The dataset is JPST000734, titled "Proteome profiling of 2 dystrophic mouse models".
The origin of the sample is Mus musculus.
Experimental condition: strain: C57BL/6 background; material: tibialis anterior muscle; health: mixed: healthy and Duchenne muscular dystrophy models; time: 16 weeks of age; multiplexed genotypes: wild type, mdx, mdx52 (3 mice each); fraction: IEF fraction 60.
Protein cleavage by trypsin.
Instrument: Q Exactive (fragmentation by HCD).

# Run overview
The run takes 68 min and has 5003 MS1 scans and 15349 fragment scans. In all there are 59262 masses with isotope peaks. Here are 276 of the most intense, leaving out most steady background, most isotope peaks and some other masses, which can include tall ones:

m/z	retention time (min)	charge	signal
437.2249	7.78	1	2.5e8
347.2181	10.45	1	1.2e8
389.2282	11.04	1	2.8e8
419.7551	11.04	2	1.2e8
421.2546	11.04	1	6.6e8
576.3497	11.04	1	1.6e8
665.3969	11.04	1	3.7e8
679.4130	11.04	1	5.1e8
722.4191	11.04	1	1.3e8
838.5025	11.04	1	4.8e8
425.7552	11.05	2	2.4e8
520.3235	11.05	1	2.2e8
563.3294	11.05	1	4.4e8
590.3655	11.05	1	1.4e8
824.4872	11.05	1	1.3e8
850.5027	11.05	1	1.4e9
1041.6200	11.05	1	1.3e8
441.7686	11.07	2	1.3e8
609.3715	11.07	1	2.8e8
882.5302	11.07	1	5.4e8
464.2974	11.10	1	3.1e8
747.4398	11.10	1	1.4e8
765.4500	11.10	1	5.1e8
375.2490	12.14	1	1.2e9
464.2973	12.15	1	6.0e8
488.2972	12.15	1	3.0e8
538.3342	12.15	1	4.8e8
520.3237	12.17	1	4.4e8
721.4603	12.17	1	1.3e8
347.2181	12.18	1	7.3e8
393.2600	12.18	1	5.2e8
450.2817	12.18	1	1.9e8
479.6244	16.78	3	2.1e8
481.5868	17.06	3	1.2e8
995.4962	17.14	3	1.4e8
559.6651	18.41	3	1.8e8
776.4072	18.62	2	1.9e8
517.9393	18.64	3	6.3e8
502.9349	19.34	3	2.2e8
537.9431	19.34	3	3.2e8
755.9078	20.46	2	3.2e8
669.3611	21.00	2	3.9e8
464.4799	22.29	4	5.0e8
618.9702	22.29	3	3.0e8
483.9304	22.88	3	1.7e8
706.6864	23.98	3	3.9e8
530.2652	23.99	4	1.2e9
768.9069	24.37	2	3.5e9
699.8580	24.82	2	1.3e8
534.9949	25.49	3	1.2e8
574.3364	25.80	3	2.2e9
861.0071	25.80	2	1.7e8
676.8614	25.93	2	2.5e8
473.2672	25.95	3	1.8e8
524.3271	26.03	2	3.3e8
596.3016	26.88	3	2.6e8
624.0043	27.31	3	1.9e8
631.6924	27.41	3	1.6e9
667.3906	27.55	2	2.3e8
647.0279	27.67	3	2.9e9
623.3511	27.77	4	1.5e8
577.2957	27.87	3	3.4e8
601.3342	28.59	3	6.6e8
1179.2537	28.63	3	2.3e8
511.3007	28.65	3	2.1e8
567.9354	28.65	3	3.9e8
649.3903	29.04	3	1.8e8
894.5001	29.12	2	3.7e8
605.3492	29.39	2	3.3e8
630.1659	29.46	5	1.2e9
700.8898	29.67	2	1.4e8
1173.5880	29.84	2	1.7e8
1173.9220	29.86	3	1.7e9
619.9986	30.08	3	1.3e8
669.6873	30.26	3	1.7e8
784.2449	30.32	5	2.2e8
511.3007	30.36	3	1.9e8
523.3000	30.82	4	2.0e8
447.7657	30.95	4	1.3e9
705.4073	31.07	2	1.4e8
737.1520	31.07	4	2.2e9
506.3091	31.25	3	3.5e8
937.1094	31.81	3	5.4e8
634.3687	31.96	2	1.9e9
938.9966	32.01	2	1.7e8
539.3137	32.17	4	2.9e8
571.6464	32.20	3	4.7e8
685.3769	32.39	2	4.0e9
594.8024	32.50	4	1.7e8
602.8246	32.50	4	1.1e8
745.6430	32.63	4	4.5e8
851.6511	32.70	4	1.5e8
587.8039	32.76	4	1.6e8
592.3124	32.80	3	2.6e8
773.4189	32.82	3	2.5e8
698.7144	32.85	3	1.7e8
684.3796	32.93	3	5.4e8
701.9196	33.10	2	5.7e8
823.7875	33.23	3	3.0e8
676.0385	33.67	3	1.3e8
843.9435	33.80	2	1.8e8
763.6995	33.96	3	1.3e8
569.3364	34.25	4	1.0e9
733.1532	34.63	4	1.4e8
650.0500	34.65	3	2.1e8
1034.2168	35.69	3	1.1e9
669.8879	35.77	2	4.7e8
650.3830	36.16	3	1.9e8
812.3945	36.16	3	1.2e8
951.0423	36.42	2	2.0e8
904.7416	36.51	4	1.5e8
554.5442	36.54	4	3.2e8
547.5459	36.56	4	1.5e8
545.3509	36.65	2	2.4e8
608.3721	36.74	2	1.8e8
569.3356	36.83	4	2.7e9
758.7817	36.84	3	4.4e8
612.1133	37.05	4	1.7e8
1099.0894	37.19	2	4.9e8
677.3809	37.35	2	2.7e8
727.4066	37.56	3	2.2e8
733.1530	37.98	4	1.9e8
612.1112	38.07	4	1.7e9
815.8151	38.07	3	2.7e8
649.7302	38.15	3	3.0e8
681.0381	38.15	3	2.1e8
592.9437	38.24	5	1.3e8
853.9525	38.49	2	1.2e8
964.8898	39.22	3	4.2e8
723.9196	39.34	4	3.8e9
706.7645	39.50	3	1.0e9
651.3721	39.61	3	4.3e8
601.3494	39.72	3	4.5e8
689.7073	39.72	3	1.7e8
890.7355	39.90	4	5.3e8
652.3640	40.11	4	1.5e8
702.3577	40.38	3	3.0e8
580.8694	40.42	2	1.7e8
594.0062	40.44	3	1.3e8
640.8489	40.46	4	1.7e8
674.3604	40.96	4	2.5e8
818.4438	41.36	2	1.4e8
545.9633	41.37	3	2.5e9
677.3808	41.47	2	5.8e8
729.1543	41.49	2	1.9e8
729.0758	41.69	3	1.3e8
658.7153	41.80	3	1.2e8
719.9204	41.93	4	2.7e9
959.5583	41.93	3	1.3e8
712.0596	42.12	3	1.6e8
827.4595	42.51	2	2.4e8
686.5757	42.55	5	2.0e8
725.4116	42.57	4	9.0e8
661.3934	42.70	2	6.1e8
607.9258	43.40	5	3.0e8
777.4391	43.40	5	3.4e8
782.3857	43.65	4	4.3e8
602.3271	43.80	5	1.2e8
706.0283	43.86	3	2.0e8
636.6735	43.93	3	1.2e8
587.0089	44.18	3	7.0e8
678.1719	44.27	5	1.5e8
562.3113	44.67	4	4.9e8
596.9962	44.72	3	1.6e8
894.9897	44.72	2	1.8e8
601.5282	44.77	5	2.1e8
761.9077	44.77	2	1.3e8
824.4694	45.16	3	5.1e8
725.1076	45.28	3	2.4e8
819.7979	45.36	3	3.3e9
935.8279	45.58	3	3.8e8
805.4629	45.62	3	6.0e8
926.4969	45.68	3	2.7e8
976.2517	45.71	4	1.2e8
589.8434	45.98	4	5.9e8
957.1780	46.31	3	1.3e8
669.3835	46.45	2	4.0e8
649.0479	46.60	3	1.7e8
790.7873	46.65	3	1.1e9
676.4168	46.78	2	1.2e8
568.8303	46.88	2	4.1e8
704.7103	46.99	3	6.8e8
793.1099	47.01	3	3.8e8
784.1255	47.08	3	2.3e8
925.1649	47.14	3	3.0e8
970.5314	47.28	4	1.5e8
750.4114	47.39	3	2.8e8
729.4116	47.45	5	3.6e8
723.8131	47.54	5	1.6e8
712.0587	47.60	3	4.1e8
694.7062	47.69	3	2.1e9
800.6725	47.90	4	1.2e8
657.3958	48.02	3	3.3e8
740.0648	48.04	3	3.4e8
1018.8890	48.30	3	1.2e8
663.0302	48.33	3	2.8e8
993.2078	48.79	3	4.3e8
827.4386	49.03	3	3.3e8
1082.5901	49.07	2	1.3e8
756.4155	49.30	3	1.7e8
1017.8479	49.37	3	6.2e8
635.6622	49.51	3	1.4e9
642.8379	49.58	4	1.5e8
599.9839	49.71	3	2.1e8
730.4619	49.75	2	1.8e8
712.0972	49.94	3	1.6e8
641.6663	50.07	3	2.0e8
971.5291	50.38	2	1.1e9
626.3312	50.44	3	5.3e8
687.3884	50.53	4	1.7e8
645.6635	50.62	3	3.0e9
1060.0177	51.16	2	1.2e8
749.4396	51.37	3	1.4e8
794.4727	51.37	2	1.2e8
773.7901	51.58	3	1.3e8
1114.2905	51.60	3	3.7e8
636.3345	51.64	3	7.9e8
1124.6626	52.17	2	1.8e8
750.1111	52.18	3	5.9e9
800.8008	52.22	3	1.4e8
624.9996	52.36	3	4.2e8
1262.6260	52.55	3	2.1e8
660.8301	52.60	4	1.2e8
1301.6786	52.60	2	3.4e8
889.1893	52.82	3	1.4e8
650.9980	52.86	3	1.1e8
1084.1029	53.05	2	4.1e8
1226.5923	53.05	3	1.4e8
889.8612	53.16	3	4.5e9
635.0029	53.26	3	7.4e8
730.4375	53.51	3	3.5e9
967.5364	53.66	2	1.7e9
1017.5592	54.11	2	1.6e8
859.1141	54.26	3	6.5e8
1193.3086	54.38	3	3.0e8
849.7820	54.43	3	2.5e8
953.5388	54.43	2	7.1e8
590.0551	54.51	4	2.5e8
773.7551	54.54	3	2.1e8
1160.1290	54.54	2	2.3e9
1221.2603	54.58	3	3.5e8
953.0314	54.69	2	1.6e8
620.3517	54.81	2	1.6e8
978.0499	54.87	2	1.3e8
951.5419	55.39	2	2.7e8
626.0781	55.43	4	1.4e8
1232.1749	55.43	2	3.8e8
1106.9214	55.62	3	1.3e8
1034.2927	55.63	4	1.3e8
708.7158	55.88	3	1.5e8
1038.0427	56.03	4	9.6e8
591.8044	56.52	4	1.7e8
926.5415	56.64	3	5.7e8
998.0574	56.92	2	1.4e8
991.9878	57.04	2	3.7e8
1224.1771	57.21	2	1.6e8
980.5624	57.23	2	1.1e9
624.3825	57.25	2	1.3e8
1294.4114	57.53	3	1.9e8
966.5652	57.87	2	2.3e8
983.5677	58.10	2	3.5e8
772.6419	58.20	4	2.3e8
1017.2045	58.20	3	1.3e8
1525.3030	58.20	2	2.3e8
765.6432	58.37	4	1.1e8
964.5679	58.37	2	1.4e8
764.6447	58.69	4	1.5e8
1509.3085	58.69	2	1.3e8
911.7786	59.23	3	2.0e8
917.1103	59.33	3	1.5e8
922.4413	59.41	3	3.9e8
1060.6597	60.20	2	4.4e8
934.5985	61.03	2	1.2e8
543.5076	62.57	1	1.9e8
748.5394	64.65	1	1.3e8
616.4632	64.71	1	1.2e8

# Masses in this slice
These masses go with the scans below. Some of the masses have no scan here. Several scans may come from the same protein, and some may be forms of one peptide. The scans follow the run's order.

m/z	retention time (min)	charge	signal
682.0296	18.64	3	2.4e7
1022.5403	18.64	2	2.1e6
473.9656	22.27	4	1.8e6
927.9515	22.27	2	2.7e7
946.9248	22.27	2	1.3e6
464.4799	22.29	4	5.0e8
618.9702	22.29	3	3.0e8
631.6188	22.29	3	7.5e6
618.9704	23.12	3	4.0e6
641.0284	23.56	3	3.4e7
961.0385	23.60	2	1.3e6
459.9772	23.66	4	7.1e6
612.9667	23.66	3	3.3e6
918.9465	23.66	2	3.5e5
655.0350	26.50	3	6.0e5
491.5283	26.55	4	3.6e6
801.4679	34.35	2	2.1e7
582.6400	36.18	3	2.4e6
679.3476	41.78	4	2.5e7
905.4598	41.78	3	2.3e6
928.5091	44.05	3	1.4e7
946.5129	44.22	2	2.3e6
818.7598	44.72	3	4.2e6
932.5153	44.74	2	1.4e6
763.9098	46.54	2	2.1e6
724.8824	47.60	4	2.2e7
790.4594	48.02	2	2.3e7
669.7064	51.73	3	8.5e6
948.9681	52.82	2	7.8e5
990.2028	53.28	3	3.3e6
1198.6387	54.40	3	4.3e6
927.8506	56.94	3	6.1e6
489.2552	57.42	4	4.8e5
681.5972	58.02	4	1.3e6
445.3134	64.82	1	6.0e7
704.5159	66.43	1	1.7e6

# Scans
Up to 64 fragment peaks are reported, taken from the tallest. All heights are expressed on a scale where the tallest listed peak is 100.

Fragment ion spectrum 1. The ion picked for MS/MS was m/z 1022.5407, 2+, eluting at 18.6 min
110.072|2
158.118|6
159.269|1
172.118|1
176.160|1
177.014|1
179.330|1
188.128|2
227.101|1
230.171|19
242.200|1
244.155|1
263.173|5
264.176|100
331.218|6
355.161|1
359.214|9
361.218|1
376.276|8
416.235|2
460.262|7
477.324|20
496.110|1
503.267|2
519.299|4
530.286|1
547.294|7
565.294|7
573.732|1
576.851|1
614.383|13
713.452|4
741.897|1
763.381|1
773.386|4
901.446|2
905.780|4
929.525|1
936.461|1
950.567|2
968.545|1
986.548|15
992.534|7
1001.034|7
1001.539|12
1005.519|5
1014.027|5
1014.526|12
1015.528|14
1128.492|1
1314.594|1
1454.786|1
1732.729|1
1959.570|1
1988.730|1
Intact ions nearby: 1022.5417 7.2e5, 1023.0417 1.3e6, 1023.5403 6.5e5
Best candidate: [TMT6plex]-ETSPEQ[Deamidated]RGSEVHTK[TMT6plex]
Assignment confidence: 0.75
Other contenders: [TMT6plex]-ETSPEQRGSEVHTK[TMT6plex] as its M+1 isotope [0.15]
Protein: Desmin (Des, P31001)
Ion assignments, assuming the first: {"imm. H": 110.072, "cleaved tag": 230.171, "a1": 331.218, "b1": 359.214, "y1": 376.276, "b2": 460.262, "y2": 477.324, "a3": 519.299, "b3": 547.294, "y3": 614.383, "y4": 713.452, "b5": 773.386, "y6": 929.525, "y7-H2O": 968.545, "y7": 986.548, "precursor-NH3++": 1014.027, "b10-NH3": 1314.594}

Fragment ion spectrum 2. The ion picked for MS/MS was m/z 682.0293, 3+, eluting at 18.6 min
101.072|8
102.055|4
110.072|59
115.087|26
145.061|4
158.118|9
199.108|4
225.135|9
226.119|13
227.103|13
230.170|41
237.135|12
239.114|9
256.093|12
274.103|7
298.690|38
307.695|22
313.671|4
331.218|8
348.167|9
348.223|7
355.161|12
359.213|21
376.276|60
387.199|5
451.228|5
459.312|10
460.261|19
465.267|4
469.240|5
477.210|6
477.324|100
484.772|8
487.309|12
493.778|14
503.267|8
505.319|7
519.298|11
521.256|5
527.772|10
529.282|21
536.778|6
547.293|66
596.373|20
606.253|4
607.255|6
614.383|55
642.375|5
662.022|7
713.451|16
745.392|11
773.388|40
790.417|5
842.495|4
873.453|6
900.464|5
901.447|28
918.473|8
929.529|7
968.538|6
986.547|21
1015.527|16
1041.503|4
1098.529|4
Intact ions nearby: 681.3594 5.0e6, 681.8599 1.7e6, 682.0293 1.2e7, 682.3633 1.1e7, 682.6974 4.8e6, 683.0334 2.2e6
Best candidate: [TMT6plex]-ETSPEQ[Deamidated]RGSEVHTK[TMT6plex]
Assignment confidence: 0.85
Other contenders: another sequence or form [0.15]
Protein: Desmin (Des, P31001)
Ion assignments: {"imm. E": 102.055, "imm. H": 110.072, "int. GS": 145.061, "int. PE-CO": 199.108, "int. PE": 227.103, "cleaved tag": 230.170, "int. VH": 237.135, "int. HT": 239.114, "int. GSE-H2O": 256.093, "int. GSE": 274.103, "y3-H2O++": 298.690, "y3++": 307.695, "a1": 331.218, "y4-H2O++": 348.223, "b1": 359.213, "y1": 376.276, "y2-H2O": 459.312, "b2": 460.261, "y6++": 465.267, "y2": 477.324, "y7-H2O++": 484.772, "y7++": 493.778, "a3": 519.298, "b7-NH3++": 521.256, "b3-H2O": 529.282, "b3": 547.293, "y3-H2O": 596.373, "y3": 614.383, "y4": 713.451, "a5": 745.392, "b5": 773.388, "y5": 842.495, "y6": 929.529, "y7-H2O": 968.538, "y7": 986.547, "b7-NH3": 1041.503, "b8-NH3": 1098.529}

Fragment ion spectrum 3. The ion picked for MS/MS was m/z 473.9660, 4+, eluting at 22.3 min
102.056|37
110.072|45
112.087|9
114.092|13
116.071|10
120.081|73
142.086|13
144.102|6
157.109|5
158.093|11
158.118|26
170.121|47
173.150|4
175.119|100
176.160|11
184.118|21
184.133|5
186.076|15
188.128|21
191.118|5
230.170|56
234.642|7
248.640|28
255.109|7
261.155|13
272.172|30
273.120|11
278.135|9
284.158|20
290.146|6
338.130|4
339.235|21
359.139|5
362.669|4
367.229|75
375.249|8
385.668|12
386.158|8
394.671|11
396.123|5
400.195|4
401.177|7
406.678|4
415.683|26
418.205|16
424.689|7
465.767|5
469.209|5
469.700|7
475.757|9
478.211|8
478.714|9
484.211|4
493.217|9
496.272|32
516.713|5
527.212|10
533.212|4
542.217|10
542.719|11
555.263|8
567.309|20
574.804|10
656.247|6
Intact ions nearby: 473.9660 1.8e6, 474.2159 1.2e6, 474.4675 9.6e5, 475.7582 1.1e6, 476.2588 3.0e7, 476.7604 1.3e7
Best candidate: [TMT6plex]-HEAFESDLAAHQDR and a calcium ion in place of two protons (+37.947 Da), position not fixed by the fragments
Assignment confidence: 0.90
Protein: Alpha-actinin-3 (Actn3, O88990) (or a close relative)
Ion assignments: {"imm. E": 102.056, "imm. H": 110.072, "imm. R-NH3": 112.087, "imm. F": 120.081, "y1-H2O": 157.109, "y1-NH3": 158.093, "y1": 175.119, "b1++": 184.118, "cleaved tag": 230.170, "b2++": 248.640, "y2-NH3": 273.120, "y4++": 278.135, "b3++": 284.158, "y2": 290.146, "a1": 339.235, "b1": 367.229, "y3-H2O": 400.195, "y3-NH3": 401.177, "y3": 418.205, "b2": 496.272, "b7-H2O++": 533.212, "b7++": 542.217, "b7++ M+1": 542.719, "y4": 555.263, "b3": 567.309}

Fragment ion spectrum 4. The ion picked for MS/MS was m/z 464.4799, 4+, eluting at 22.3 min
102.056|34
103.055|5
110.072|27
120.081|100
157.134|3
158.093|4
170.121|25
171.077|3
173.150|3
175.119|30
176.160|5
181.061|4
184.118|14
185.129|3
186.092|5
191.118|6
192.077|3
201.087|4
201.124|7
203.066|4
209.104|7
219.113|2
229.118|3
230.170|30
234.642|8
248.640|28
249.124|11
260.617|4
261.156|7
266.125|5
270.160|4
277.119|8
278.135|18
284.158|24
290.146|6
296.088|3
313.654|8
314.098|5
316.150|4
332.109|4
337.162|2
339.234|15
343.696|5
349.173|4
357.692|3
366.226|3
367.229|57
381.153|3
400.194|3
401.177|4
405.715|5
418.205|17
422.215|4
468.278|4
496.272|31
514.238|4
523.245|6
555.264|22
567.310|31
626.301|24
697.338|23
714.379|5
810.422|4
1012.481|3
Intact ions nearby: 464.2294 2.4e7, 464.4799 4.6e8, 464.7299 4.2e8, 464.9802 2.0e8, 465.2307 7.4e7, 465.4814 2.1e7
Compared with scan 3, the neutral mass is about 37.94 Da lighter. The peaks in common include scan 3's b2++, b3, b3++, y1, y2, y3, y4 and y4++. Moved by the same mass, divided by the ion's charge: that scan's b7++ to 523.245.
Best candidate: [TMT6plex]-HEAFESDLAAHQDR
Assignment confidence: 0.99
Protein: Alpha-actinin-3 (Actn3, O88990) (or a close relative)
Ion assignments: {"imm. E": 102.056, "imm. H": 110.072, "imm. F": 120.081, "int. LA-CO": 157.134, "y1-NH3": 158.093, "y1": 175.119, "b1++": 184.118, "int. LA": 185.129, "int. AF-CO": 191.118, "int. EA": 201.087, "int. DL-CO": 201.124, "int. SD": 203.066, "int. AH": 209.104, "int. AF": 219.113, "int. DL": 229.118, "cleaved tag": 230.170, "b2++": 248.640, "int. FE-CO": 249.124, "int. HQ": 266.125, "int. FE": 277.119, "y4++": 278.135, "b3++": 284.158, "y2": 290.146, "y5++": 313.654, "int. ESD-H2O": 314.098, "int. SDL": 316.150, "int. ESD": 332.109, "int. AHQ": 337.162, "a1": 339.234, "y6++": 349.173, "b4++": 357.692, "b1": 367.229, "int. HQD": 381.153, "y3-H2O": 400.194, "y3-NH3": 401.177, "y7++": 405.715, "y3": 418.205, "b5++": 422.215, "a2": 468.278, "b2": 496.272, "b7-H2O++": 514.238, "b7++": 523.245, "y4": 555.264, "b3": 567.310, "y5": 626.301, "y6": 697.338, "b4": 714.379, "y7": 810.422, "y9": 1012.481}

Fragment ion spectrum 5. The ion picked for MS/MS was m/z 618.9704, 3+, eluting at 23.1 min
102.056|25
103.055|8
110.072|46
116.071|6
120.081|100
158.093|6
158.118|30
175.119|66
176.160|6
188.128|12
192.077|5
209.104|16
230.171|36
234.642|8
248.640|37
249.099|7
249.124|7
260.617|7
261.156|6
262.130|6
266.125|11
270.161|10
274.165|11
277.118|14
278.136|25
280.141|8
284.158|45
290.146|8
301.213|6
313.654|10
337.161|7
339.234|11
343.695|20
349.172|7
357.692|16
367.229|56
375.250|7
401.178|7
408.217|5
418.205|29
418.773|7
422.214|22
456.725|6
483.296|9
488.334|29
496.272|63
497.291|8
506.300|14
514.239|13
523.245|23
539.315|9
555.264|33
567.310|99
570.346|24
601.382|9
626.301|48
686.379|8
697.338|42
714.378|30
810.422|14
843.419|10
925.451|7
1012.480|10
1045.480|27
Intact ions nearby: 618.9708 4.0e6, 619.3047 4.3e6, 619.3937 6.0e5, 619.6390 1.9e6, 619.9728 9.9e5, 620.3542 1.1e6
The same neutral mass as scan 4, at another charge. Shared peaks include scan 4's y4, y4++, y5, y5++, y6, y6++, y7 and y9.
Best candidate: [TMT6plex]-HEAFESDLAAHQDR
Assignment confidence: 0.99
Protein: Alpha-actinin-3 (Actn3, O88990) (or a close relative)
Ion assignments: {"imm. E": 102.056, "imm. H": 110.072, "imm. F": 120.081, "y1-NH3": 158.093, "y1": 175.119, "int. AH": 209.104, "cleaved tag": 230.171, "b2++": 248.640, "int. FE-CO": 249.124, "int. HQ": 266.125, "int. FE": 277.118, "y4++": 278.136, "int. AAH": 280.141, "b3++": 284.158, "y2": 290.146, "y5++": 313.654, "int. AHQ": 337.161, "a1": 339.234, "y6++": 349.172, "b4++": 357.692, "b1": 367.229, "y3-NH3": 401.178, "y3": 418.205, "b5++": 422.214, "b6-H2O++": 456.725, "b2": 496.272, "b7-H2O++": 514.239, "b7++": 523.245, "a3": 539.315, "y4": 555.264, "b3": 567.310, "y5": 626.301, "a4": 686.379, "y6": 697.338, "b4": 714.378, "y7": 810.422, "b5": 843.419, "y8": 925.451, "y9": 1012.480, "b7": 1045.480}

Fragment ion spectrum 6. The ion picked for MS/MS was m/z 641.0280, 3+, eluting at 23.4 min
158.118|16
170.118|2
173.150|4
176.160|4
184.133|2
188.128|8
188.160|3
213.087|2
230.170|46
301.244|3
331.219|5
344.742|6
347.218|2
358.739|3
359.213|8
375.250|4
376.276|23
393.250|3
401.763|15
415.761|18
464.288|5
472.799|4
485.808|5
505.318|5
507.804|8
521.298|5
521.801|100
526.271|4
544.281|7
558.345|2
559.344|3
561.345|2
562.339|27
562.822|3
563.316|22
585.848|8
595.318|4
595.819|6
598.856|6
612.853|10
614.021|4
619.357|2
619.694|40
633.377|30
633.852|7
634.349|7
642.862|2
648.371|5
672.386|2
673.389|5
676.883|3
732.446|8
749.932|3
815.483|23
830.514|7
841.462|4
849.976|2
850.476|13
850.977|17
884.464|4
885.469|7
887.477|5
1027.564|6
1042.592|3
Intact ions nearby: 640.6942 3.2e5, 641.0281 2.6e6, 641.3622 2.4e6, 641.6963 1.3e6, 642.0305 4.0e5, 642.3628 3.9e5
Best candidate: [TMT6plex]-EK[TMT6plex]NPDM[Oxidation]VAGEK[TMT6plex]
Assignment confidence: 0.99
Protein: Eukaryotic translation initiation factor 2 subunit 2 (Eif2s2, Q99L45)
Ion assignments: {"cleaved tag": 230.170, "a1": 331.219, "b2++": 358.739, "b1": 359.213, "y1": 376.276, "b3++": 415.761, "b4++": 464.288, "y2": 505.318, "b5++": 521.801, "y3": 562.339, "b6++": 595.318, "b6++ M+1": 595.819, "precursor-CH4SO+++": 619.694, "y4": 633.377, "y5": 732.446, "y6-CH4SO": 815.483, "b3": 830.514, "y8-CH4SO": 1027.564, "b5": 1042.592}

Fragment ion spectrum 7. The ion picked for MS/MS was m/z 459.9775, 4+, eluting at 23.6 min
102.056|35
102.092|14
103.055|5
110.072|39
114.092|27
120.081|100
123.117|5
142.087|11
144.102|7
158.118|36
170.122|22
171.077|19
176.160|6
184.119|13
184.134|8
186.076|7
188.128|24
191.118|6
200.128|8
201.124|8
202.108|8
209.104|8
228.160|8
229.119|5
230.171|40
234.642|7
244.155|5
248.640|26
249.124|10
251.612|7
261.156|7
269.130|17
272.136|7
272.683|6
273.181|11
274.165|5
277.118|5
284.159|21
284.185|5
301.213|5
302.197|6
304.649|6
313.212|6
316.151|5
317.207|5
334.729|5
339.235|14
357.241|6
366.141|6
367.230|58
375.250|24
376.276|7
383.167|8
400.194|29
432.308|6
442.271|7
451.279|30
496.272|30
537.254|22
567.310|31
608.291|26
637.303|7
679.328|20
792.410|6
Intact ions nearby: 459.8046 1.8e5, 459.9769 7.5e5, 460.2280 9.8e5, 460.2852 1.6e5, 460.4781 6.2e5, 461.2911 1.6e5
Relative to scan 5, this peptide measures about 18.01 Da lighter. The peaks in common include scan 5's b1, b2, b2++, b3 and b3++. Moved by the same mass, divided by the ion's charge: scan 5's y2 to 272.136, y3 to 400.194, y4 to 537.254, y4++ to 269.130, y5 to 608.291.
Best candidate: [TMT6plex]-HEAFESDLAAHQD[Dehydrated]R
Assignment confidence: 0.85
Other contenders: another sequence or form [0.15]
Protein: Alpha-actinin-3 (Actn3, O88990) (or a close relative)
Ion assignments: {"imm. E": 102.056, "imm. H": 110.072, "imm. F": 120.081, "b1++": 184.119, "int. DL-CO": 201.124, "int. AH": 209.104, "int. DL": 229.119, "cleaved tag": 230.171, "b2++": 248.640, "int. FE-CO": 249.124, "y4++": 269.130, "y2": 272.136, "int. FE": 277.118, "b3++": 284.159, "y5++": 304.649, "int. SDL": 316.151, "a1": 339.235, "b1": 367.230, "y3-NH3": 383.167, "y3": 400.194, "b2": 496.272, "y4": 537.254, "b3": 567.310, "y5": 608.291, "y6": 679.328, "y7": 792.410}

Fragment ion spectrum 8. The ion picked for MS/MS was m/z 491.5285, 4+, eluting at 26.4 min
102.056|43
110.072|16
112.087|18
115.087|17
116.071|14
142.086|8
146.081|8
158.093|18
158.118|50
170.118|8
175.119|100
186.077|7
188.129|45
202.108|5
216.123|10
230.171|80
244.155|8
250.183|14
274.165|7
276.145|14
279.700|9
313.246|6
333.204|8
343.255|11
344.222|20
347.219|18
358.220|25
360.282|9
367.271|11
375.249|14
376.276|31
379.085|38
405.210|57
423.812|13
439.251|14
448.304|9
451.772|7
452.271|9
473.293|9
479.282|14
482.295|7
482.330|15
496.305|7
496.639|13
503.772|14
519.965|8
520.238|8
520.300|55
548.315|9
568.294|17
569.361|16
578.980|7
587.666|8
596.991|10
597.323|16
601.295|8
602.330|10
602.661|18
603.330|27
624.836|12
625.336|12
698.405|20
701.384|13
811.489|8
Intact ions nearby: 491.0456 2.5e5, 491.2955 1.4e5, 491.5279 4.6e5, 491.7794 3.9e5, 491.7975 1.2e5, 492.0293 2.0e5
Best candidate: [TMT6plex]-LRSELEEK[TMT6plex]DTER
Assignment confidence: 0.99
Protein: Cytospin-A (Specc1l, Q2KN98)
Ion assignments: {"imm. E": 102.056, "imm. R-NH3": 112.087, "y1-NH3": 158.093, "y1": 175.119, "cleaved tag": 230.171, "b2++": 250.183, "b1": 343.255, "b4++": 358.220, "y3": 405.210, "y5++": 439.251, "b6++": 479.282, "b2-NH3": 482.330, "y6++": 503.772, "y4": 520.238, "b9+++": 520.300, "y7++": 568.294, "b3-NH3": 569.361, "b11+++": 596.991, "b11+++ M+1": 597.323, "y8++": 624.836, "y8++ M+1": 625.336, "b4-NH3": 698.405, "b5-NH3": 811.489}

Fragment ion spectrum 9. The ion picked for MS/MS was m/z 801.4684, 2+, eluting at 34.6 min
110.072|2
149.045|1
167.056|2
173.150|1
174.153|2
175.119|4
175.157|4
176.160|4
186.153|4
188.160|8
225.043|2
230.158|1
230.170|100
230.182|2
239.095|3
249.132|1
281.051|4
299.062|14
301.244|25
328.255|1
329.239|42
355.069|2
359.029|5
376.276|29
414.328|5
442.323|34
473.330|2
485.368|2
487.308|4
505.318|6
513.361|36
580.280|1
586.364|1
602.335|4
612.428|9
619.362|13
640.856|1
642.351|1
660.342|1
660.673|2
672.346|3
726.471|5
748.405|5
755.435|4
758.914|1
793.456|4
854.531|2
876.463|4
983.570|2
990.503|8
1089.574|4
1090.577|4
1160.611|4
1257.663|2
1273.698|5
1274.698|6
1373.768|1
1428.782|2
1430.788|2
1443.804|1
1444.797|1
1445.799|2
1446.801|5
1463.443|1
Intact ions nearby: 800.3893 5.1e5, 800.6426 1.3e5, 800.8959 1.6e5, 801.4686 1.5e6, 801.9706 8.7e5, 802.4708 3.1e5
Best candidate: [TMT6plex]-VLAVNQENEK[TMT6plex]
Assignment confidence: 0.99
Protein: Alpha-actinin-3 (Actn3, O88990)
Ion assignments: {"cleaved tag": 230.170, "a1": 301.244, "b1": 329.239, "y1": 376.276, "a2": 414.328, "b2": 442.323, "a3": 485.368, "y2-H2O": 487.308, "y2": 505.318, "b3": 513.361, "y3-NH3": 602.335, "b4": 612.428, "y3": 619.362, "b5": 726.471, "y4": 748.405, "b6": 854.531, "y5": 876.463, "b7": 983.570, "y6": 990.503, "y7": 1089.574, "y7 M+1": 1090.577, "y8": 1160.611, "y9": 1273.698, "y9 M+1": 1274.698}

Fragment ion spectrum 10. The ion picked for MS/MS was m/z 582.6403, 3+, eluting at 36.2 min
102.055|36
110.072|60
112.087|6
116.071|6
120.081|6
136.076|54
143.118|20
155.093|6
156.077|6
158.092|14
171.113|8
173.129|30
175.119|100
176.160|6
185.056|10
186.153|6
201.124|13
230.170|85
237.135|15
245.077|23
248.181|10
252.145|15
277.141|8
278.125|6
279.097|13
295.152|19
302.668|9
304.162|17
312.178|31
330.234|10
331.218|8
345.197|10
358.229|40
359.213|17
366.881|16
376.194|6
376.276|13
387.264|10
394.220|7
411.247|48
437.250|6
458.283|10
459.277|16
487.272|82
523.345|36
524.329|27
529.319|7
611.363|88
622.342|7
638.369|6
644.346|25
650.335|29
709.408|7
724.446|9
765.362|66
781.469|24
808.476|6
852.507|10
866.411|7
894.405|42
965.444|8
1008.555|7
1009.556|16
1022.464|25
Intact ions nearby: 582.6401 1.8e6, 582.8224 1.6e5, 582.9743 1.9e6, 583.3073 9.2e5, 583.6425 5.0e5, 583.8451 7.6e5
Best candidate: [TMT6plex]-QEYDEAGLSIVHR
Assignment confidence: 0.75
Other contenders: another sequence or form [0.25]
Ion assignments: {"imm. E": 102.055, "imm. H": 110.072, "imm. R-NH3": 112.087, "imm. Y": 136.076, "int. GL-CO": 143.118, "y1-NH3": 158.092, "int. GL": 171.113, "int. LS-CO": 173.129, "y1": 175.119, "int. LS": 201.124, "cleaved tag": 230.170, "int. VH": 237.135, "int. DE": 245.077, "int. YD": 279.097, "y2-NH3": 295.152, "y2": 312.178, "a1": 330.234, "b1": 358.229, "y3-NH3": 394.220, "y3": 411.247, "int. SIVH": 437.250, "a2": 459.277, "b2": 487.272, "y4": 524.329, "y5": 611.363, "a3": 622.342, "b3": 650.335, "y6": 724.446, "b4": 765.362, "y7": 781.469, "y8": 852.507, "a5": 866.411, "b5": 894.405, "b6": 965.444, "b7": 1022.464}

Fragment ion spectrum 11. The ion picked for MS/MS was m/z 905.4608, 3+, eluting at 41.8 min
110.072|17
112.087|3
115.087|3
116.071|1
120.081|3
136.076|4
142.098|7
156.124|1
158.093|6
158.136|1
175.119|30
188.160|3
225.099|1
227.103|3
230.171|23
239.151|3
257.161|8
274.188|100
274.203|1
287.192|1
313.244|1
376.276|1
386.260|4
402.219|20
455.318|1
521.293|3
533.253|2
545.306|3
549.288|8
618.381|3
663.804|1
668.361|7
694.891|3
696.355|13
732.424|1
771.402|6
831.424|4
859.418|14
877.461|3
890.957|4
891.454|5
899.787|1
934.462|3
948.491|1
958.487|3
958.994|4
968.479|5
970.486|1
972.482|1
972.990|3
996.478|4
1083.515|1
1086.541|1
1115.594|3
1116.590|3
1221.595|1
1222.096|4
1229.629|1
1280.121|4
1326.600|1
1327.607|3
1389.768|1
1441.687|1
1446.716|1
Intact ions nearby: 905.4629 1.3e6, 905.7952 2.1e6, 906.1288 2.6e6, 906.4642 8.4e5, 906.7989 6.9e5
Best candidate: [TMT6plex]-GDFFYHSENPK[TMT6plex]YPEVGDVR
Assignment confidence: 0.99
Protein: Transmembrane protein 43 (Tmem43, Q9DBS1)
Ion assignments: {"imm. H": 110.072, "imm. R-NH3": 112.087, "imm. F": 120.081, "imm. Y": 136.076, "y1-NH3": 158.093, "y1": 175.119, "int. HS": 225.099, "int. PE": 227.103, "cleaved tag": 230.171, "y2-NH3": 257.161, "y2": 274.188, "b1": 287.192, "b2": 402.219, "int. PK[TMT6plex]": 455.318, "a3": 521.293, "b7-H2O++": 533.253, "y5": 545.306, "b3": 549.288, "int. PK[TMT6plex]Y": 618.381, "b9++": 663.804, "a4": 668.361, "y10++": 694.891, "b4": 696.355, "int. NPK[TMT6plex]Y": 732.424, "y7": 771.402, "a5": 831.424, "b5": 859.418, "b11++": 890.957, "b11++ M+1": 891.454, "precursor-NH3+++": 899.787, "y8": 934.462, "a6": 968.479, "b12++": 972.482, "b6": 996.478, "b7": 1083.515, "b9": 1326.600}

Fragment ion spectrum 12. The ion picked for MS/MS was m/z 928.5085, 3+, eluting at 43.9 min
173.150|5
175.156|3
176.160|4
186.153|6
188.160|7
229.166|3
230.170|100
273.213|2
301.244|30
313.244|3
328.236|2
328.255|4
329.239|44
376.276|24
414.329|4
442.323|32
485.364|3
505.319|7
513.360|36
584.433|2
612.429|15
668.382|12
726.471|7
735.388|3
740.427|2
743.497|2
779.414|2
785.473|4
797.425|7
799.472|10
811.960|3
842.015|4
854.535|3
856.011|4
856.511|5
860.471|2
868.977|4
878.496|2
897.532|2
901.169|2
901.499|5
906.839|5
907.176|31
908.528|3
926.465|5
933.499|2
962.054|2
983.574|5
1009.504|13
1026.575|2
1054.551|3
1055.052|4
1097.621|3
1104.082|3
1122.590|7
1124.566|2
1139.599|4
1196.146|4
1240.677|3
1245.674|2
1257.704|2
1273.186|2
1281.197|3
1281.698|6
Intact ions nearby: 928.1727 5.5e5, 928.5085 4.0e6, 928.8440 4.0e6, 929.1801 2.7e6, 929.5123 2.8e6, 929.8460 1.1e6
Relative to scan 9, this peptide measures about 1181.58 Da heavier. Recurring here: scan 9's b2, b3, b4, b5, b6, b7, y1 and y2.
Best candidate: [TMT6plex]-VLAVNQENE[Methyl]K[TMT6plex]LM[Oxidation]EEYEK[TMT6plex]
Assignment confidence: 0.90
Protein: Alpha-actinin-3 (Actn3, O88990)
Ion assignments: {"cleaved tag": 230.170, "a1": 301.244, "b1": 329.239, "y1": 376.276, "a2": 414.329, "b2": 442.323, "a3": 485.364, "y2": 505.319, "b3": 513.360, "a4": 584.433, "b4": 612.429, "y3": 668.382, "b5": 726.471, "y4-H2O": 779.414, "y4": 797.425, "b10++": 799.472, "b6": 854.535, "b11++": 856.011, "b11++ M+1": 856.511, "precursor-CH4SO+++": 907.176, "y5": 926.465, "b7": 983.574, "y6-CH4SO": 1009.504, "b8": 1097.621, "y7-CH4SO": 1122.590, "b9": 1240.677}

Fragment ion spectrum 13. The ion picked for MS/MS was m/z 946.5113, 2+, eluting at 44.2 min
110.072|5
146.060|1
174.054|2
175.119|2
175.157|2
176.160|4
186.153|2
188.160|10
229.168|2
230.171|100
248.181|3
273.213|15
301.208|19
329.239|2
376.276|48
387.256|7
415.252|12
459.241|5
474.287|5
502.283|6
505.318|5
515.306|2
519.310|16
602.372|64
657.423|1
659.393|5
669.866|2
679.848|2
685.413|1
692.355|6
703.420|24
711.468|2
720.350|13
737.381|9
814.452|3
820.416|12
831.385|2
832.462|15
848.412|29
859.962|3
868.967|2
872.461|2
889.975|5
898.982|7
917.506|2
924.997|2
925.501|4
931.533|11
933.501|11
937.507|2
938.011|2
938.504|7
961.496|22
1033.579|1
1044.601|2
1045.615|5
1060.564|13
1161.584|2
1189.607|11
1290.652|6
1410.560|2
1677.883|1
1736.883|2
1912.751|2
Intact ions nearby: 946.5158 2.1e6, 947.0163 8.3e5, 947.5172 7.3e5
Best candidate: [TMT6plex]-ANSW[Dioxidation]QLVETPEK[TMT6plex]
Assignment confidence: 0.90
Protein: Disks large-associated protein 4 (Dlgap4, B1AZP2)
Ion assignments: {"cleaved tag": 230.171, "a1": 273.213, "b1": 301.208, "y1": 376.276, "a2": 387.256, "b2": 415.252, "a3": 474.287, "b3": 502.283, "y2": 505.318, "y3": 602.372, "y4-H2O": 685.413, "a4": 692.355, "y4": 703.420, "b4": 720.350, "y5-H2O": 814.452, "a5": 820.416, "b5-NH3": 831.385, "y5": 832.462, "b5": 848.412, "y6": 931.533, "a6": 933.501, "precursor-H2O++": 937.507, "precursor-H2O++ M+1": 938.011, "b6": 961.496, "b7": 1060.564, "b8": 1189.607, "b9": 1290.652}

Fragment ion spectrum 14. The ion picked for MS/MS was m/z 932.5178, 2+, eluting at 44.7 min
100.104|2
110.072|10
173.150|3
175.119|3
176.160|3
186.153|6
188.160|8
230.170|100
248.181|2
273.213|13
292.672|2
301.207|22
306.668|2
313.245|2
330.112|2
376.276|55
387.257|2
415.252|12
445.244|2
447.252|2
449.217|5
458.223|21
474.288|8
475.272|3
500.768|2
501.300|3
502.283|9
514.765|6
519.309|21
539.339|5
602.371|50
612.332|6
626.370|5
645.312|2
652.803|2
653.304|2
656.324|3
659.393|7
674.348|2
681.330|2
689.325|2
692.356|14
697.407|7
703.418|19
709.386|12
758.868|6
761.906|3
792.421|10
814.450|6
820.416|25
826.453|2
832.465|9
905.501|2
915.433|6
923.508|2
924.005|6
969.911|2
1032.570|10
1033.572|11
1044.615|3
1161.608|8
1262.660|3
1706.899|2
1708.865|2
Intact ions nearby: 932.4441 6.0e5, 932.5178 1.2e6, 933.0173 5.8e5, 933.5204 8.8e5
Against scan 13, this peptide measures about 27.99 Da lighter. Shared peaks include scan 13's b1, b2, b3, y1, y3, y4 and y5. Moved by the same mass: scan 13's b4 to 692.356, b5 to 820.416, b7 to 1032.570, b8 to 1161.608, b9 to 1262.660.
Best candidate: [TMT6plex]-ANSW[Trp->Kynurenin]QLVETPEK[TMT6plex]
Assignment confidence: 0.90
Protein: Disks large-associated protein 4 (Dlgap4, B1AZP2)
Ion assignments: {"cleaved tag": 230.170, "a1": 273.213, "b1": 301.207, "y1": 376.276, "a2": 387.257, "b2": 415.252, "a3": 474.288, "b3": 502.283, "y3": 602.371, "b4-H2O": 674.348, "b4": 692.356, "y4": 703.418, "a5": 792.421, "y5-H2O": 814.450, "b5": 820.416, "y5": 832.465, "precursor-H2O++": 923.508, "precursor-NH3++": 924.005, "b7": 1032.570, "b7 M+1": 1033.572, "y7": 1044.615, "b8": 1161.608, "b9": 1262.660}

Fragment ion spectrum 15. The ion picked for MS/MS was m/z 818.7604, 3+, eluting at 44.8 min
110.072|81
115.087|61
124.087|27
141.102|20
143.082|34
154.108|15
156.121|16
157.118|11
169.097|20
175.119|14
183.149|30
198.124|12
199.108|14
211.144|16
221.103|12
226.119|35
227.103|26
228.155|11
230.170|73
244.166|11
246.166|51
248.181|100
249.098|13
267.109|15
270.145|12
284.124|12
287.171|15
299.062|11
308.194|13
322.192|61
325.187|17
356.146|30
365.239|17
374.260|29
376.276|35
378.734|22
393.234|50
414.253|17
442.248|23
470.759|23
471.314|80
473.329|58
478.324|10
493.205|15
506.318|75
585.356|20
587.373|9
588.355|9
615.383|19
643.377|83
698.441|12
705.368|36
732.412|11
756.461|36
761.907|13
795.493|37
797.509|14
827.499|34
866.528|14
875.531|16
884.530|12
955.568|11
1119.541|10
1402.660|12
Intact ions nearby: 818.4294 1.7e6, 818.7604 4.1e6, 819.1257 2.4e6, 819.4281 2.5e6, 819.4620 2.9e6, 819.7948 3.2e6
Best candidate: [TMT6plex]-YLHLAPQPADGEDLPAYQAR
Assignment confidence: 0.90
Protein: E3 ubiquitin-protein ligase RNF31 (Rnf31, Q924T7)
Ion assignments: {"imm. H": 110.072, "y1": 175.119, "cleaved tag": 230.170, "int. PAD": 284.124, "b3++": 322.192, "a1": 365.239, "b4++": 378.734, "b1": 393.234, "b5++": 414.253, "a2": 478.324, "b2": 506.318, "a3": 615.383, "b3": 643.377, "y6": 705.368, "b4": 756.461, "b5": 827.499, "y10": 1119.541, "y13": 1402.660}

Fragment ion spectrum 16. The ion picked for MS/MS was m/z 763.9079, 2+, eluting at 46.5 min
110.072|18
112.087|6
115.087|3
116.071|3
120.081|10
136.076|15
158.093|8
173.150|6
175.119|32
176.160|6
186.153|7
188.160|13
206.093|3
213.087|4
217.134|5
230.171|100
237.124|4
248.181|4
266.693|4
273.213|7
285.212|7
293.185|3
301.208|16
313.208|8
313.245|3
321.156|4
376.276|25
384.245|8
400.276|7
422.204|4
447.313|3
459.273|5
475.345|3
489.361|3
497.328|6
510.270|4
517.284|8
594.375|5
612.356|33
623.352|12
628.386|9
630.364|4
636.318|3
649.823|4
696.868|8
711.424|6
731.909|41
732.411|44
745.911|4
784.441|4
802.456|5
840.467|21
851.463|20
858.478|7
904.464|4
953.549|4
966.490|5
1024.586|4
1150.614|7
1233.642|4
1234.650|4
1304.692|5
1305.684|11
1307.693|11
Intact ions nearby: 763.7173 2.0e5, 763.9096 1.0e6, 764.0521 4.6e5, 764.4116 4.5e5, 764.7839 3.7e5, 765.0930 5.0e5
Best candidate: [TMT6plex]-M[Oxidation]ALDVEIATYR
Assignment confidence: 0.99
Protein: Desmin (Des, P31001)
Ion assignments: {"imm. R-NH3": 112.087, "imm. Y": 136.076, "y1-NH3": 158.093, "y1": 175.119, "cleaved tag": 230.171, "y2-NH3": 321.156, "b2-CH4SO": 384.245, "y3-NH3": 422.204, "b3-CH4SO": 497.328, "y4": 510.270, "b4-CH4SO": 612.356, "y5": 623.352, "b5-CH4SO": 711.424, "precursor-CH4SO++": 731.909, "precursor-CH4SO++ M+1": 732.411, "b6-CH4SO": 840.467, "y7": 851.463, "b6": 904.464, "b7-CH4SO": 953.549, "y8": 966.490, "b8-CH4SO": 1024.586, "y10": 1150.614}

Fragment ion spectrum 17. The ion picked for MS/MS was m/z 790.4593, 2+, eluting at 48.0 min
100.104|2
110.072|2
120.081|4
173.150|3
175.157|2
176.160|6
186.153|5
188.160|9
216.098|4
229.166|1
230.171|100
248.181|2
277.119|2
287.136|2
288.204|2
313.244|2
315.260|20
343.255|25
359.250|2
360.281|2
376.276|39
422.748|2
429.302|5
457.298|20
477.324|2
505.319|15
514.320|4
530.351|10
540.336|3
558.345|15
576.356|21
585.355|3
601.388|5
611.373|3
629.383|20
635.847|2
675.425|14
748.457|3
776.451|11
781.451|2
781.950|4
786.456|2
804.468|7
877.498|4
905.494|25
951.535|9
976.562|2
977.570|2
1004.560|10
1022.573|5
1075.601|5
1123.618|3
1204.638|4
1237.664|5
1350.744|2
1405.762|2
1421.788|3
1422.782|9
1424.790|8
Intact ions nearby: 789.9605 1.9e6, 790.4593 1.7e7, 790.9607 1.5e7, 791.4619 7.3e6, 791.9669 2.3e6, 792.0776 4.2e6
Best candidate: [TMT6plex]-LNTAFEVAEK[TMT6plex]
Assignment confidence: 0.99
Protein: Alpha-actinin-3 (Actn3, O88990)
Ion assignments: {"imm. F": 120.081, "int. NT": 216.098, "cleaved tag": 230.171, "int. FE": 277.119, "int. NTA": 287.136, "a1": 315.260, "b1": 343.255, "y1-NH3": 359.250, "y1": 376.276, "a2": 429.302, "b2": 457.298, "y2": 505.319, "a3": 530.351, "b3-H2O": 540.336, "b3": 558.345, "y3": 576.356, "a4": 601.388, "b4-H2O": 611.373, "b4": 629.383, "y4": 675.425, "a5": 748.457, "b5": 776.451, "precursor-H2O++": 781.451, "precursor-NH3++": 781.950, "y5-H2O": 786.456, "y5": 804.468, "a6": 877.498, "b6": 905.494, "y6": 951.535, "a7": 976.562, "a7 M+1": 977.570, "b7": 1004.560, "y7": 1022.573, "b8": 1075.601, "y8": 1123.618, "b9": 1204.638, "y9": 1237.664}

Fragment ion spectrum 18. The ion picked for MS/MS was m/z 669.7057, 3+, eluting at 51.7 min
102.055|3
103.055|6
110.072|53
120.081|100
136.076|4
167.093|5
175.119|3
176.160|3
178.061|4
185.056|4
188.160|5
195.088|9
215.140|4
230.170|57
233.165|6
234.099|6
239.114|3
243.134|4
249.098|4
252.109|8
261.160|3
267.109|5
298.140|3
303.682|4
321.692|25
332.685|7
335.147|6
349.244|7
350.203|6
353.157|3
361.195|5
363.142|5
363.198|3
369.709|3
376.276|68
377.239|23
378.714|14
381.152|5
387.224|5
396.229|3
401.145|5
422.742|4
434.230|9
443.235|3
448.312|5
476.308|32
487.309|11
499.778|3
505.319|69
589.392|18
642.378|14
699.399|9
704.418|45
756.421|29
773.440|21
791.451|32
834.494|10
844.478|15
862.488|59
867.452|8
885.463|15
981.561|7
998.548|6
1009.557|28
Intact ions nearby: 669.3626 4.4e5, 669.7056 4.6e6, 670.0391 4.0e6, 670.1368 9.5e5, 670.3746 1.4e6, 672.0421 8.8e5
Best candidate: [TMT6plex]-FVLDSAFLEGGHEK[TMT6plex]
Assignment confidence: 0.99
Protein: Prolyl-tRNA synthetase associated domain-containing protein 1 (Prorsd1, Q9D820)
Ion assignments: {"imm. E": 102.055, "imm. H": 110.072, "imm. F": 120.081, "int. GH-CO": 167.093, "int. GH": 195.088, "int. LE-CO": 215.140, "cleaved tag": 230.170, "int. FL-CO": 233.165, "int. HE-CO": 239.114, "int. LE": 243.134, "int. HE-H2O": 249.098, "int. GGH": 252.109, "int. FL": 261.160, "int. HE": 267.109, "y3++": 321.692, "a1": 349.244, "y4++": 350.203, "y5-H2O++": 369.709, "y1": 376.276, "b1": 377.239, "y5++": 378.714, "int. EGGH": 381.152, "y6-H2O++": 434.230, "y6++": 443.235, "a2": 448.312, "b2": 476.308, "y2-H2O": 487.309, "y7++": 499.778, "y2": 505.319, "b3": 589.392, "y3": 642.378, "y4": 699.399, "b4": 704.418, "y5": 756.421, "b5-H2O": 773.440, "b5": 791.451, "a6": 834.494, "b6-H2O": 844.478, "b6": 862.488, "y6-H2O": 867.452, "y6": 885.463, "a7": 981.561, "y7": 998.548, "b7": 1009.557}

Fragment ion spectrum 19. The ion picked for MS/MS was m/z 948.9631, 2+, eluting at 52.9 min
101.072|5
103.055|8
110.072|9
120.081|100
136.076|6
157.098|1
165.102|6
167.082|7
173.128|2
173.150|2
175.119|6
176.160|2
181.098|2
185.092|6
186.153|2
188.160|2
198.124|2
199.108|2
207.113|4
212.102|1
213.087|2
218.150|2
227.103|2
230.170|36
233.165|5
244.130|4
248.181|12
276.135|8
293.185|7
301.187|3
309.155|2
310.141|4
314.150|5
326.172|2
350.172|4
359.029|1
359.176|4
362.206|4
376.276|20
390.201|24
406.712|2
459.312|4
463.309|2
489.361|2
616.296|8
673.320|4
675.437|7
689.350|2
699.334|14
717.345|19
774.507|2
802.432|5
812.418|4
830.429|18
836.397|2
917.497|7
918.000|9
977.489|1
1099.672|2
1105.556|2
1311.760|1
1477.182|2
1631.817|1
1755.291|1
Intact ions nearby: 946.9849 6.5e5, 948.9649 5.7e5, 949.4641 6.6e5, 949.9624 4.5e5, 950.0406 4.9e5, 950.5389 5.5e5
Best candidate: no peptide assigned

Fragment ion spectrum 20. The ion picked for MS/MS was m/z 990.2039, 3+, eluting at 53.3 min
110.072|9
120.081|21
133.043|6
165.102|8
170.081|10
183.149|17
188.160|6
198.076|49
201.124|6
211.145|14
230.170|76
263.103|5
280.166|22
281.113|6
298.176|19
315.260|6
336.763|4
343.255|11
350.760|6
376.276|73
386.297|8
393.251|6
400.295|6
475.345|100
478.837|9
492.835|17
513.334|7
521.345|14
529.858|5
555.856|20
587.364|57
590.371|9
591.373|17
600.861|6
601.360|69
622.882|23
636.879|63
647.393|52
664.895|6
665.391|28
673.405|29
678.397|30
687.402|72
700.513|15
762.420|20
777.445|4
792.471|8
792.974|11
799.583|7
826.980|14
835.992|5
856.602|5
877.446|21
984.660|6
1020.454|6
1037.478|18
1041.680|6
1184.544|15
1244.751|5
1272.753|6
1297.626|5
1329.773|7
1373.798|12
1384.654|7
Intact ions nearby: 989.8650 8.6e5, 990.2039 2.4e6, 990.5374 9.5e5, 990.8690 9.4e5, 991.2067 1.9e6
Best candidate: [TMT6plex]-LK[TMT6plex]VGQGC[Carbamidomethyl]ATPLSLFC[Carbamidomethyl]DDGDVK[TMT6plex] as its M+1 isotope
Assignment confidence: 0.99
Protein: Prolyl-tRNA synthetase associated domain-containing protein 1 (Prorsd1, Q9D820)
Ion assignments: {"imm. F": 120.081, "imm. C(cam)": 133.043, "int. PL-CO": 183.149, "int. LS": 201.124, "int. PL": 211.145, "cleaved tag": 230.170, "int. PLS-H2O": 280.166, "int. PLS": 298.176, "a1": 315.260, "b1": 343.255, "b2++": 350.760, "y1": 376.276, "b3++": 400.295, "y2": 475.345, "b5++": 492.835, "b6++": 521.345, "y3": 590.371, "y3 M+1": 591.373, "b7++": 601.360, "b8++": 636.879, "y4": 647.393, "b9-H2O++": 678.397, "b9++": 687.402, "b2": 700.513, "y5": 762.420, "b11++": 792.471, "b11++ M+1": 792.974, "b3": 799.583, "b12-H2O++": 826.980, "b12++": 835.992, "b4": 856.602, "y6": 877.446, "b5": 984.660, "y7-NH3": 1020.454, "y7": 1037.478, "b6": 1041.680, "y8": 1184.544, "a8": 1244.751, "b8": 1272.753, "y9": 1297.626, "b9": 1373.798, "y10": 1384.654}

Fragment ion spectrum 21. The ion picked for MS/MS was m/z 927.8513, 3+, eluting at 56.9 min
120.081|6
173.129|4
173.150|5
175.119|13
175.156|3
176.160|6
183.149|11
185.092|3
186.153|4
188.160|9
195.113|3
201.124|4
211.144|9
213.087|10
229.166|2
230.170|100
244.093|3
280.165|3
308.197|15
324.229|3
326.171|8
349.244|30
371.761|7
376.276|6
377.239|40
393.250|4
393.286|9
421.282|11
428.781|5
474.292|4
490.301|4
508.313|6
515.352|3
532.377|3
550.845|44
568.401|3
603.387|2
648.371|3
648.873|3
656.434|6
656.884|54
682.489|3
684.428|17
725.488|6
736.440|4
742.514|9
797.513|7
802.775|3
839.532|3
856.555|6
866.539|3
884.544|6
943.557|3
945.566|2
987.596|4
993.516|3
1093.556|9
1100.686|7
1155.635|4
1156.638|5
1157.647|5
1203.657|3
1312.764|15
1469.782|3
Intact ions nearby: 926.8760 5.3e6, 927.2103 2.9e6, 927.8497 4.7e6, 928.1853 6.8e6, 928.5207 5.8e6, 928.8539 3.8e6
Best candidate: [TMT6plex]-FPPLISINENDPDLMNPIK[TMT6plex]R
Assignment confidence: 0.99
Protein: NADH-ubiquinone oxidoreductase chain 5 (Mtnd5, P03921)
Ion assignments: {"imm. F": 120.081, "int. IS-CO": 173.129, "y1": 175.119, "int. PL-CO": 183.149, "int. DP-CO": 185.092, "int. PP": 195.113, "int. IS": 201.124, "int. PL": 211.144, "int. DP": 213.087, "cleaved tag": 230.170, "int. NE": 244.093, "int. PPL": 308.197, "int. PLI": 324.229, "int. PDL": 326.171, "a1": 349.244, "y4++": 371.761, "b1": 377.239, "int. PPLI": 421.282, "y5++": 428.781, "b2": 474.292, "int. PPLIS": 508.313, "y2-NH3": 515.352, "y2": 532.377, "y7++": 550.845, "int. PIK[TMT6plex]": 568.401, "y9-NH3++": 648.371, "y9-NH3++ M+1": 648.873, "a4": 656.434, "y9++": 656.884, "b4": 684.428, "y4-NH3": 725.488, "y4": 742.514, "b5": 797.513, "y5-NH3": 839.532, "y5": 856.555, "b6-H2O": 866.539, "b6": 884.544, "y6": 987.596, "y7": 1100.686, "y9": 1312.764, "b11": 1469.782}

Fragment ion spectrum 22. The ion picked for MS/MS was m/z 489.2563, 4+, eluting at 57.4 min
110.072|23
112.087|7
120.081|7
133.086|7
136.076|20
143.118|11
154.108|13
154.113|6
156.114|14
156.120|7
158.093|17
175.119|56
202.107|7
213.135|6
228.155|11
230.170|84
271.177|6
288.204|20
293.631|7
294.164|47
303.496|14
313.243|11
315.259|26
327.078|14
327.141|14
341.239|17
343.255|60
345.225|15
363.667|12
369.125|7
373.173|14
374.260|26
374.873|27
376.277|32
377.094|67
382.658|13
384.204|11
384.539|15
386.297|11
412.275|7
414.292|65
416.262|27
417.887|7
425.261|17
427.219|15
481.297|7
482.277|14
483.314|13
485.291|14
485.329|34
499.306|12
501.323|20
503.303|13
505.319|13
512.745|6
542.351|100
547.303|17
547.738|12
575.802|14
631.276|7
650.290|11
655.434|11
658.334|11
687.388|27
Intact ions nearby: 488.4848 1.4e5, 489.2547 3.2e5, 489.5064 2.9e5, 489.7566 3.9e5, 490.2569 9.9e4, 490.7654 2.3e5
Best candidate: [TMT6plex]-LAAGLAGSLEEQMAGLR plus a potassium ion in place of a proton (+37.956 Da), site not determined
Assignment confidence: 0.90
Protein: Alpha-actinin-3 (Actn3, O88990)
Ion assignments: {"imm. R-NH3": 112.087, "y1-NH3": 158.093, "y1": 175.119, "cleaved tag": 230.170, "y2-NH3": 271.177, "y2": 288.204, "a1": 315.259, "b1": 343.255, "y3": 345.225, "a2": 386.297, "b2": 414.292, "y4": 416.262, "b3": 485.329, "b4": 542.351, "y5": 547.303, "y12++": 650.290, "b5": 655.434, "y6-NH3": 658.334}

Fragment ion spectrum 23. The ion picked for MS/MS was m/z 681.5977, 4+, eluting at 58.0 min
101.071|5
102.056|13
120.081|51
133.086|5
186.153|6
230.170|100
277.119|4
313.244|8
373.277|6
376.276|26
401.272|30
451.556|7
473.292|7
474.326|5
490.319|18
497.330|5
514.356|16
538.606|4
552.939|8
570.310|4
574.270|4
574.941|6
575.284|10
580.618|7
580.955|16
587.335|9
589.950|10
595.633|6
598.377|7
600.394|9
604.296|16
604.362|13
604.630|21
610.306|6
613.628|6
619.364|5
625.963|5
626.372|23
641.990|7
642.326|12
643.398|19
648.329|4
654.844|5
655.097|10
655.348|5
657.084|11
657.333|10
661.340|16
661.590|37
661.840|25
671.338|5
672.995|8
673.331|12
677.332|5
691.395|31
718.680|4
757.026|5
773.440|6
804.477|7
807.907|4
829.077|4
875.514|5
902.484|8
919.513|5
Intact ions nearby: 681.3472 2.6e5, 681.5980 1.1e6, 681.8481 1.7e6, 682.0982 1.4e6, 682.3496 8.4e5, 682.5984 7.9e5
Best candidate: not identified

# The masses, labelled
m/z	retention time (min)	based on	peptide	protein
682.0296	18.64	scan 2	[TMT6plex]-ETSPEQ[Deamidated]RGSEVHTK[TMT6plex]	Des
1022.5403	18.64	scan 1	[TMT6plex]-ETSPEQ[Deamidated]RGSEVHTK[TMT6plex] (uncertain)	Des
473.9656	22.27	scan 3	[TMT6plex]-HEAFESDLAAHQDR + a calcium ion in place of two protons (+37.947 Da) (site open)	Actn3 (or a close relative)
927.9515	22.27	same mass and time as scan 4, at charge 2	[TMT6plex]-HEAFESDLAAHQDR	Actn3 (or a close relative)
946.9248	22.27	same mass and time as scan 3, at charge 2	[TMT6plex]-HEAFESDLAAHQDR and a calcium ion in place of two protons (+37.947 Da), position not fixed by the fragments	Actn3 (or a close relative)
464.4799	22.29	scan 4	[TMT6plex]-HEAFESDLAAHQDR	Actn3 (or a close relative)
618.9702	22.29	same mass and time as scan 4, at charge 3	[TMT6plex]-HEAFESDLAAHQDR	Actn3 (or a close relative)
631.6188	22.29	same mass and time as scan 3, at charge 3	[TMT6plex]-HEAFESDLAAHQDR + a calcium ion in place of two protons (+37.947 Da) (site open)	Actn3 (or a close relative)
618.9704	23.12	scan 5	[TMT6plex]-HEAFESDLAAHQDR	Actn3 (or a close relative)
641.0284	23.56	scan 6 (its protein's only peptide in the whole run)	[TMT6plex]-EK[TMT6plex]NPDM[Oxidation]VAGEK[TMT6plex]	Eif2s2 (rests on one peptide)
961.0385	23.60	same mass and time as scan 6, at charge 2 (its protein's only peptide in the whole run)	[TMT6plex]-EK[TMT6plex]NPDM[Oxidation]VAGEK[TMT6plex]	Eif2s2 (rests on one peptide)
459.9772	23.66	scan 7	[TMT6plex]-HEAFESDLAAHQD[Dehydrated]R	Actn3 (or a close relative)
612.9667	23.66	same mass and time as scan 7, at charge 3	[TMT6plex]-HEAFESDLAAHQD[Dehydrated]R	Actn3 (or a close relative)
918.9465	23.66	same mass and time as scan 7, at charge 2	[TMT6plex]-HEAFESDLAAHQD[Dehydrated]R	Actn3 (or a close relative)
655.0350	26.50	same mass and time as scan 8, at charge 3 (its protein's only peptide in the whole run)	[TMT6plex]-LRSELEEK[TMT6plex]DTER	Specc1l (rests on one peptide)
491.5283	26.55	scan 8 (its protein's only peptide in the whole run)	[TMT6plex]-LRSELEEK[TMT6plex]DTER	Specc1l (rests on one peptide)
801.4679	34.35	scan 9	[TMT6plex]-VLAVNQENEK[TMT6plex]	Actn3
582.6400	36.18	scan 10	[TMT6plex]-QEYDEAGLSIVHR (uncertain)	-
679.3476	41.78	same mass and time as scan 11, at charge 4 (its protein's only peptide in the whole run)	[TMT6plex]-GDFFYHSENPK[TMT6plex]YPEVGDVR	Tmem43 (rests on one peptide)
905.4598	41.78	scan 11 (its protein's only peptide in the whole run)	[TMT6plex]-GDFFYHSENPK[TMT6plex]YPEVGDVR	Tmem43 (rests on one peptide)
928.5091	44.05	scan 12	[TMT6plex]-VLAVNQENE[Methyl]K[TMT6plex]LM[Oxidation]EEYEK[TMT6plex]	Actn3
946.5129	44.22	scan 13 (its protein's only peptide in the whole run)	[TMT6plex]-ANSW[Dioxidation]QLVETPEK[TMT6plex]	Dlgap4 (rests on one peptide)
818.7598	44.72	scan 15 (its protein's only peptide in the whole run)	[TMT6plex]-YLHLAPQPADGEDLPAYQAR	Rnf31 (rests on one peptide)
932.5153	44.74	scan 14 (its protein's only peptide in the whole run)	[TMT6plex]-ANSW[Trp->Kynurenin]QLVETPEK[TMT6plex]	Dlgap4 (rests on one peptide)
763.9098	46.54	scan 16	[TMT6plex]-M[Oxidation]ALDVEIATYR	Des
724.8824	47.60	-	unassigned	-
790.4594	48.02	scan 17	[TMT6plex]-LNTAFEVAEK[TMT6plex]	Actn3
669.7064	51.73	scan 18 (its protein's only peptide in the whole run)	[TMT6plex]-FVLDSAFLEGGHEK[TMT6plex]	Prorsd1 (rests on one peptide)
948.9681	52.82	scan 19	unassigned	-
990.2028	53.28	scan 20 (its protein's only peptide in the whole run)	[TMT6plex]-LK[TMT6plex]VGQGC[Carbamidomethyl]ATPLSLFC[Carbamidomethyl]DDGDVK[TMT6plex] as its M+1 isotope	Prorsd1 (rests on one peptide)
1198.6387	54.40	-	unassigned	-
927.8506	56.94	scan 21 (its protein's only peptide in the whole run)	[TMT6plex]-FPPLISINENDPDLMNPIK[TMT6plex]R	Mtnd5 (rests on one peptide)
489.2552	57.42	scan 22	[TMT6plex]-LAAGLAGSLEEQMAGLR plus a potassium ion in place of a proton (+37.956 Da), site not determined	Actn3
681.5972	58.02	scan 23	unassigned	-
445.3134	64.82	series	probably an ethoxylated polymer, one of a series 44.026 Da apart in neutral mass	-
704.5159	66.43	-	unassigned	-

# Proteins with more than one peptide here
- Scans 1, 2 and 16: 2 peptides of Desmin (Des, P31001). These scans cover residues 395-405 and 429-442 of its 469 residues.
- Scans 3, 4, 5, 7, 9, 12, 17 and 22: 5 peptides of Alpha-actinin-3 (Actn3, O88990). These scans cover residues 218-227, 278-294, 450-463 and 669-685 of its 900 residues. 1 of the peptides could also come from a close relative.
- Scans 18 and 20: 2 peptides of Prolyl-tRNA synthetase associated domain-containing protein 1 (Prorsd1, Q9D820). These scans cover residues 99-133 of its 169 residues.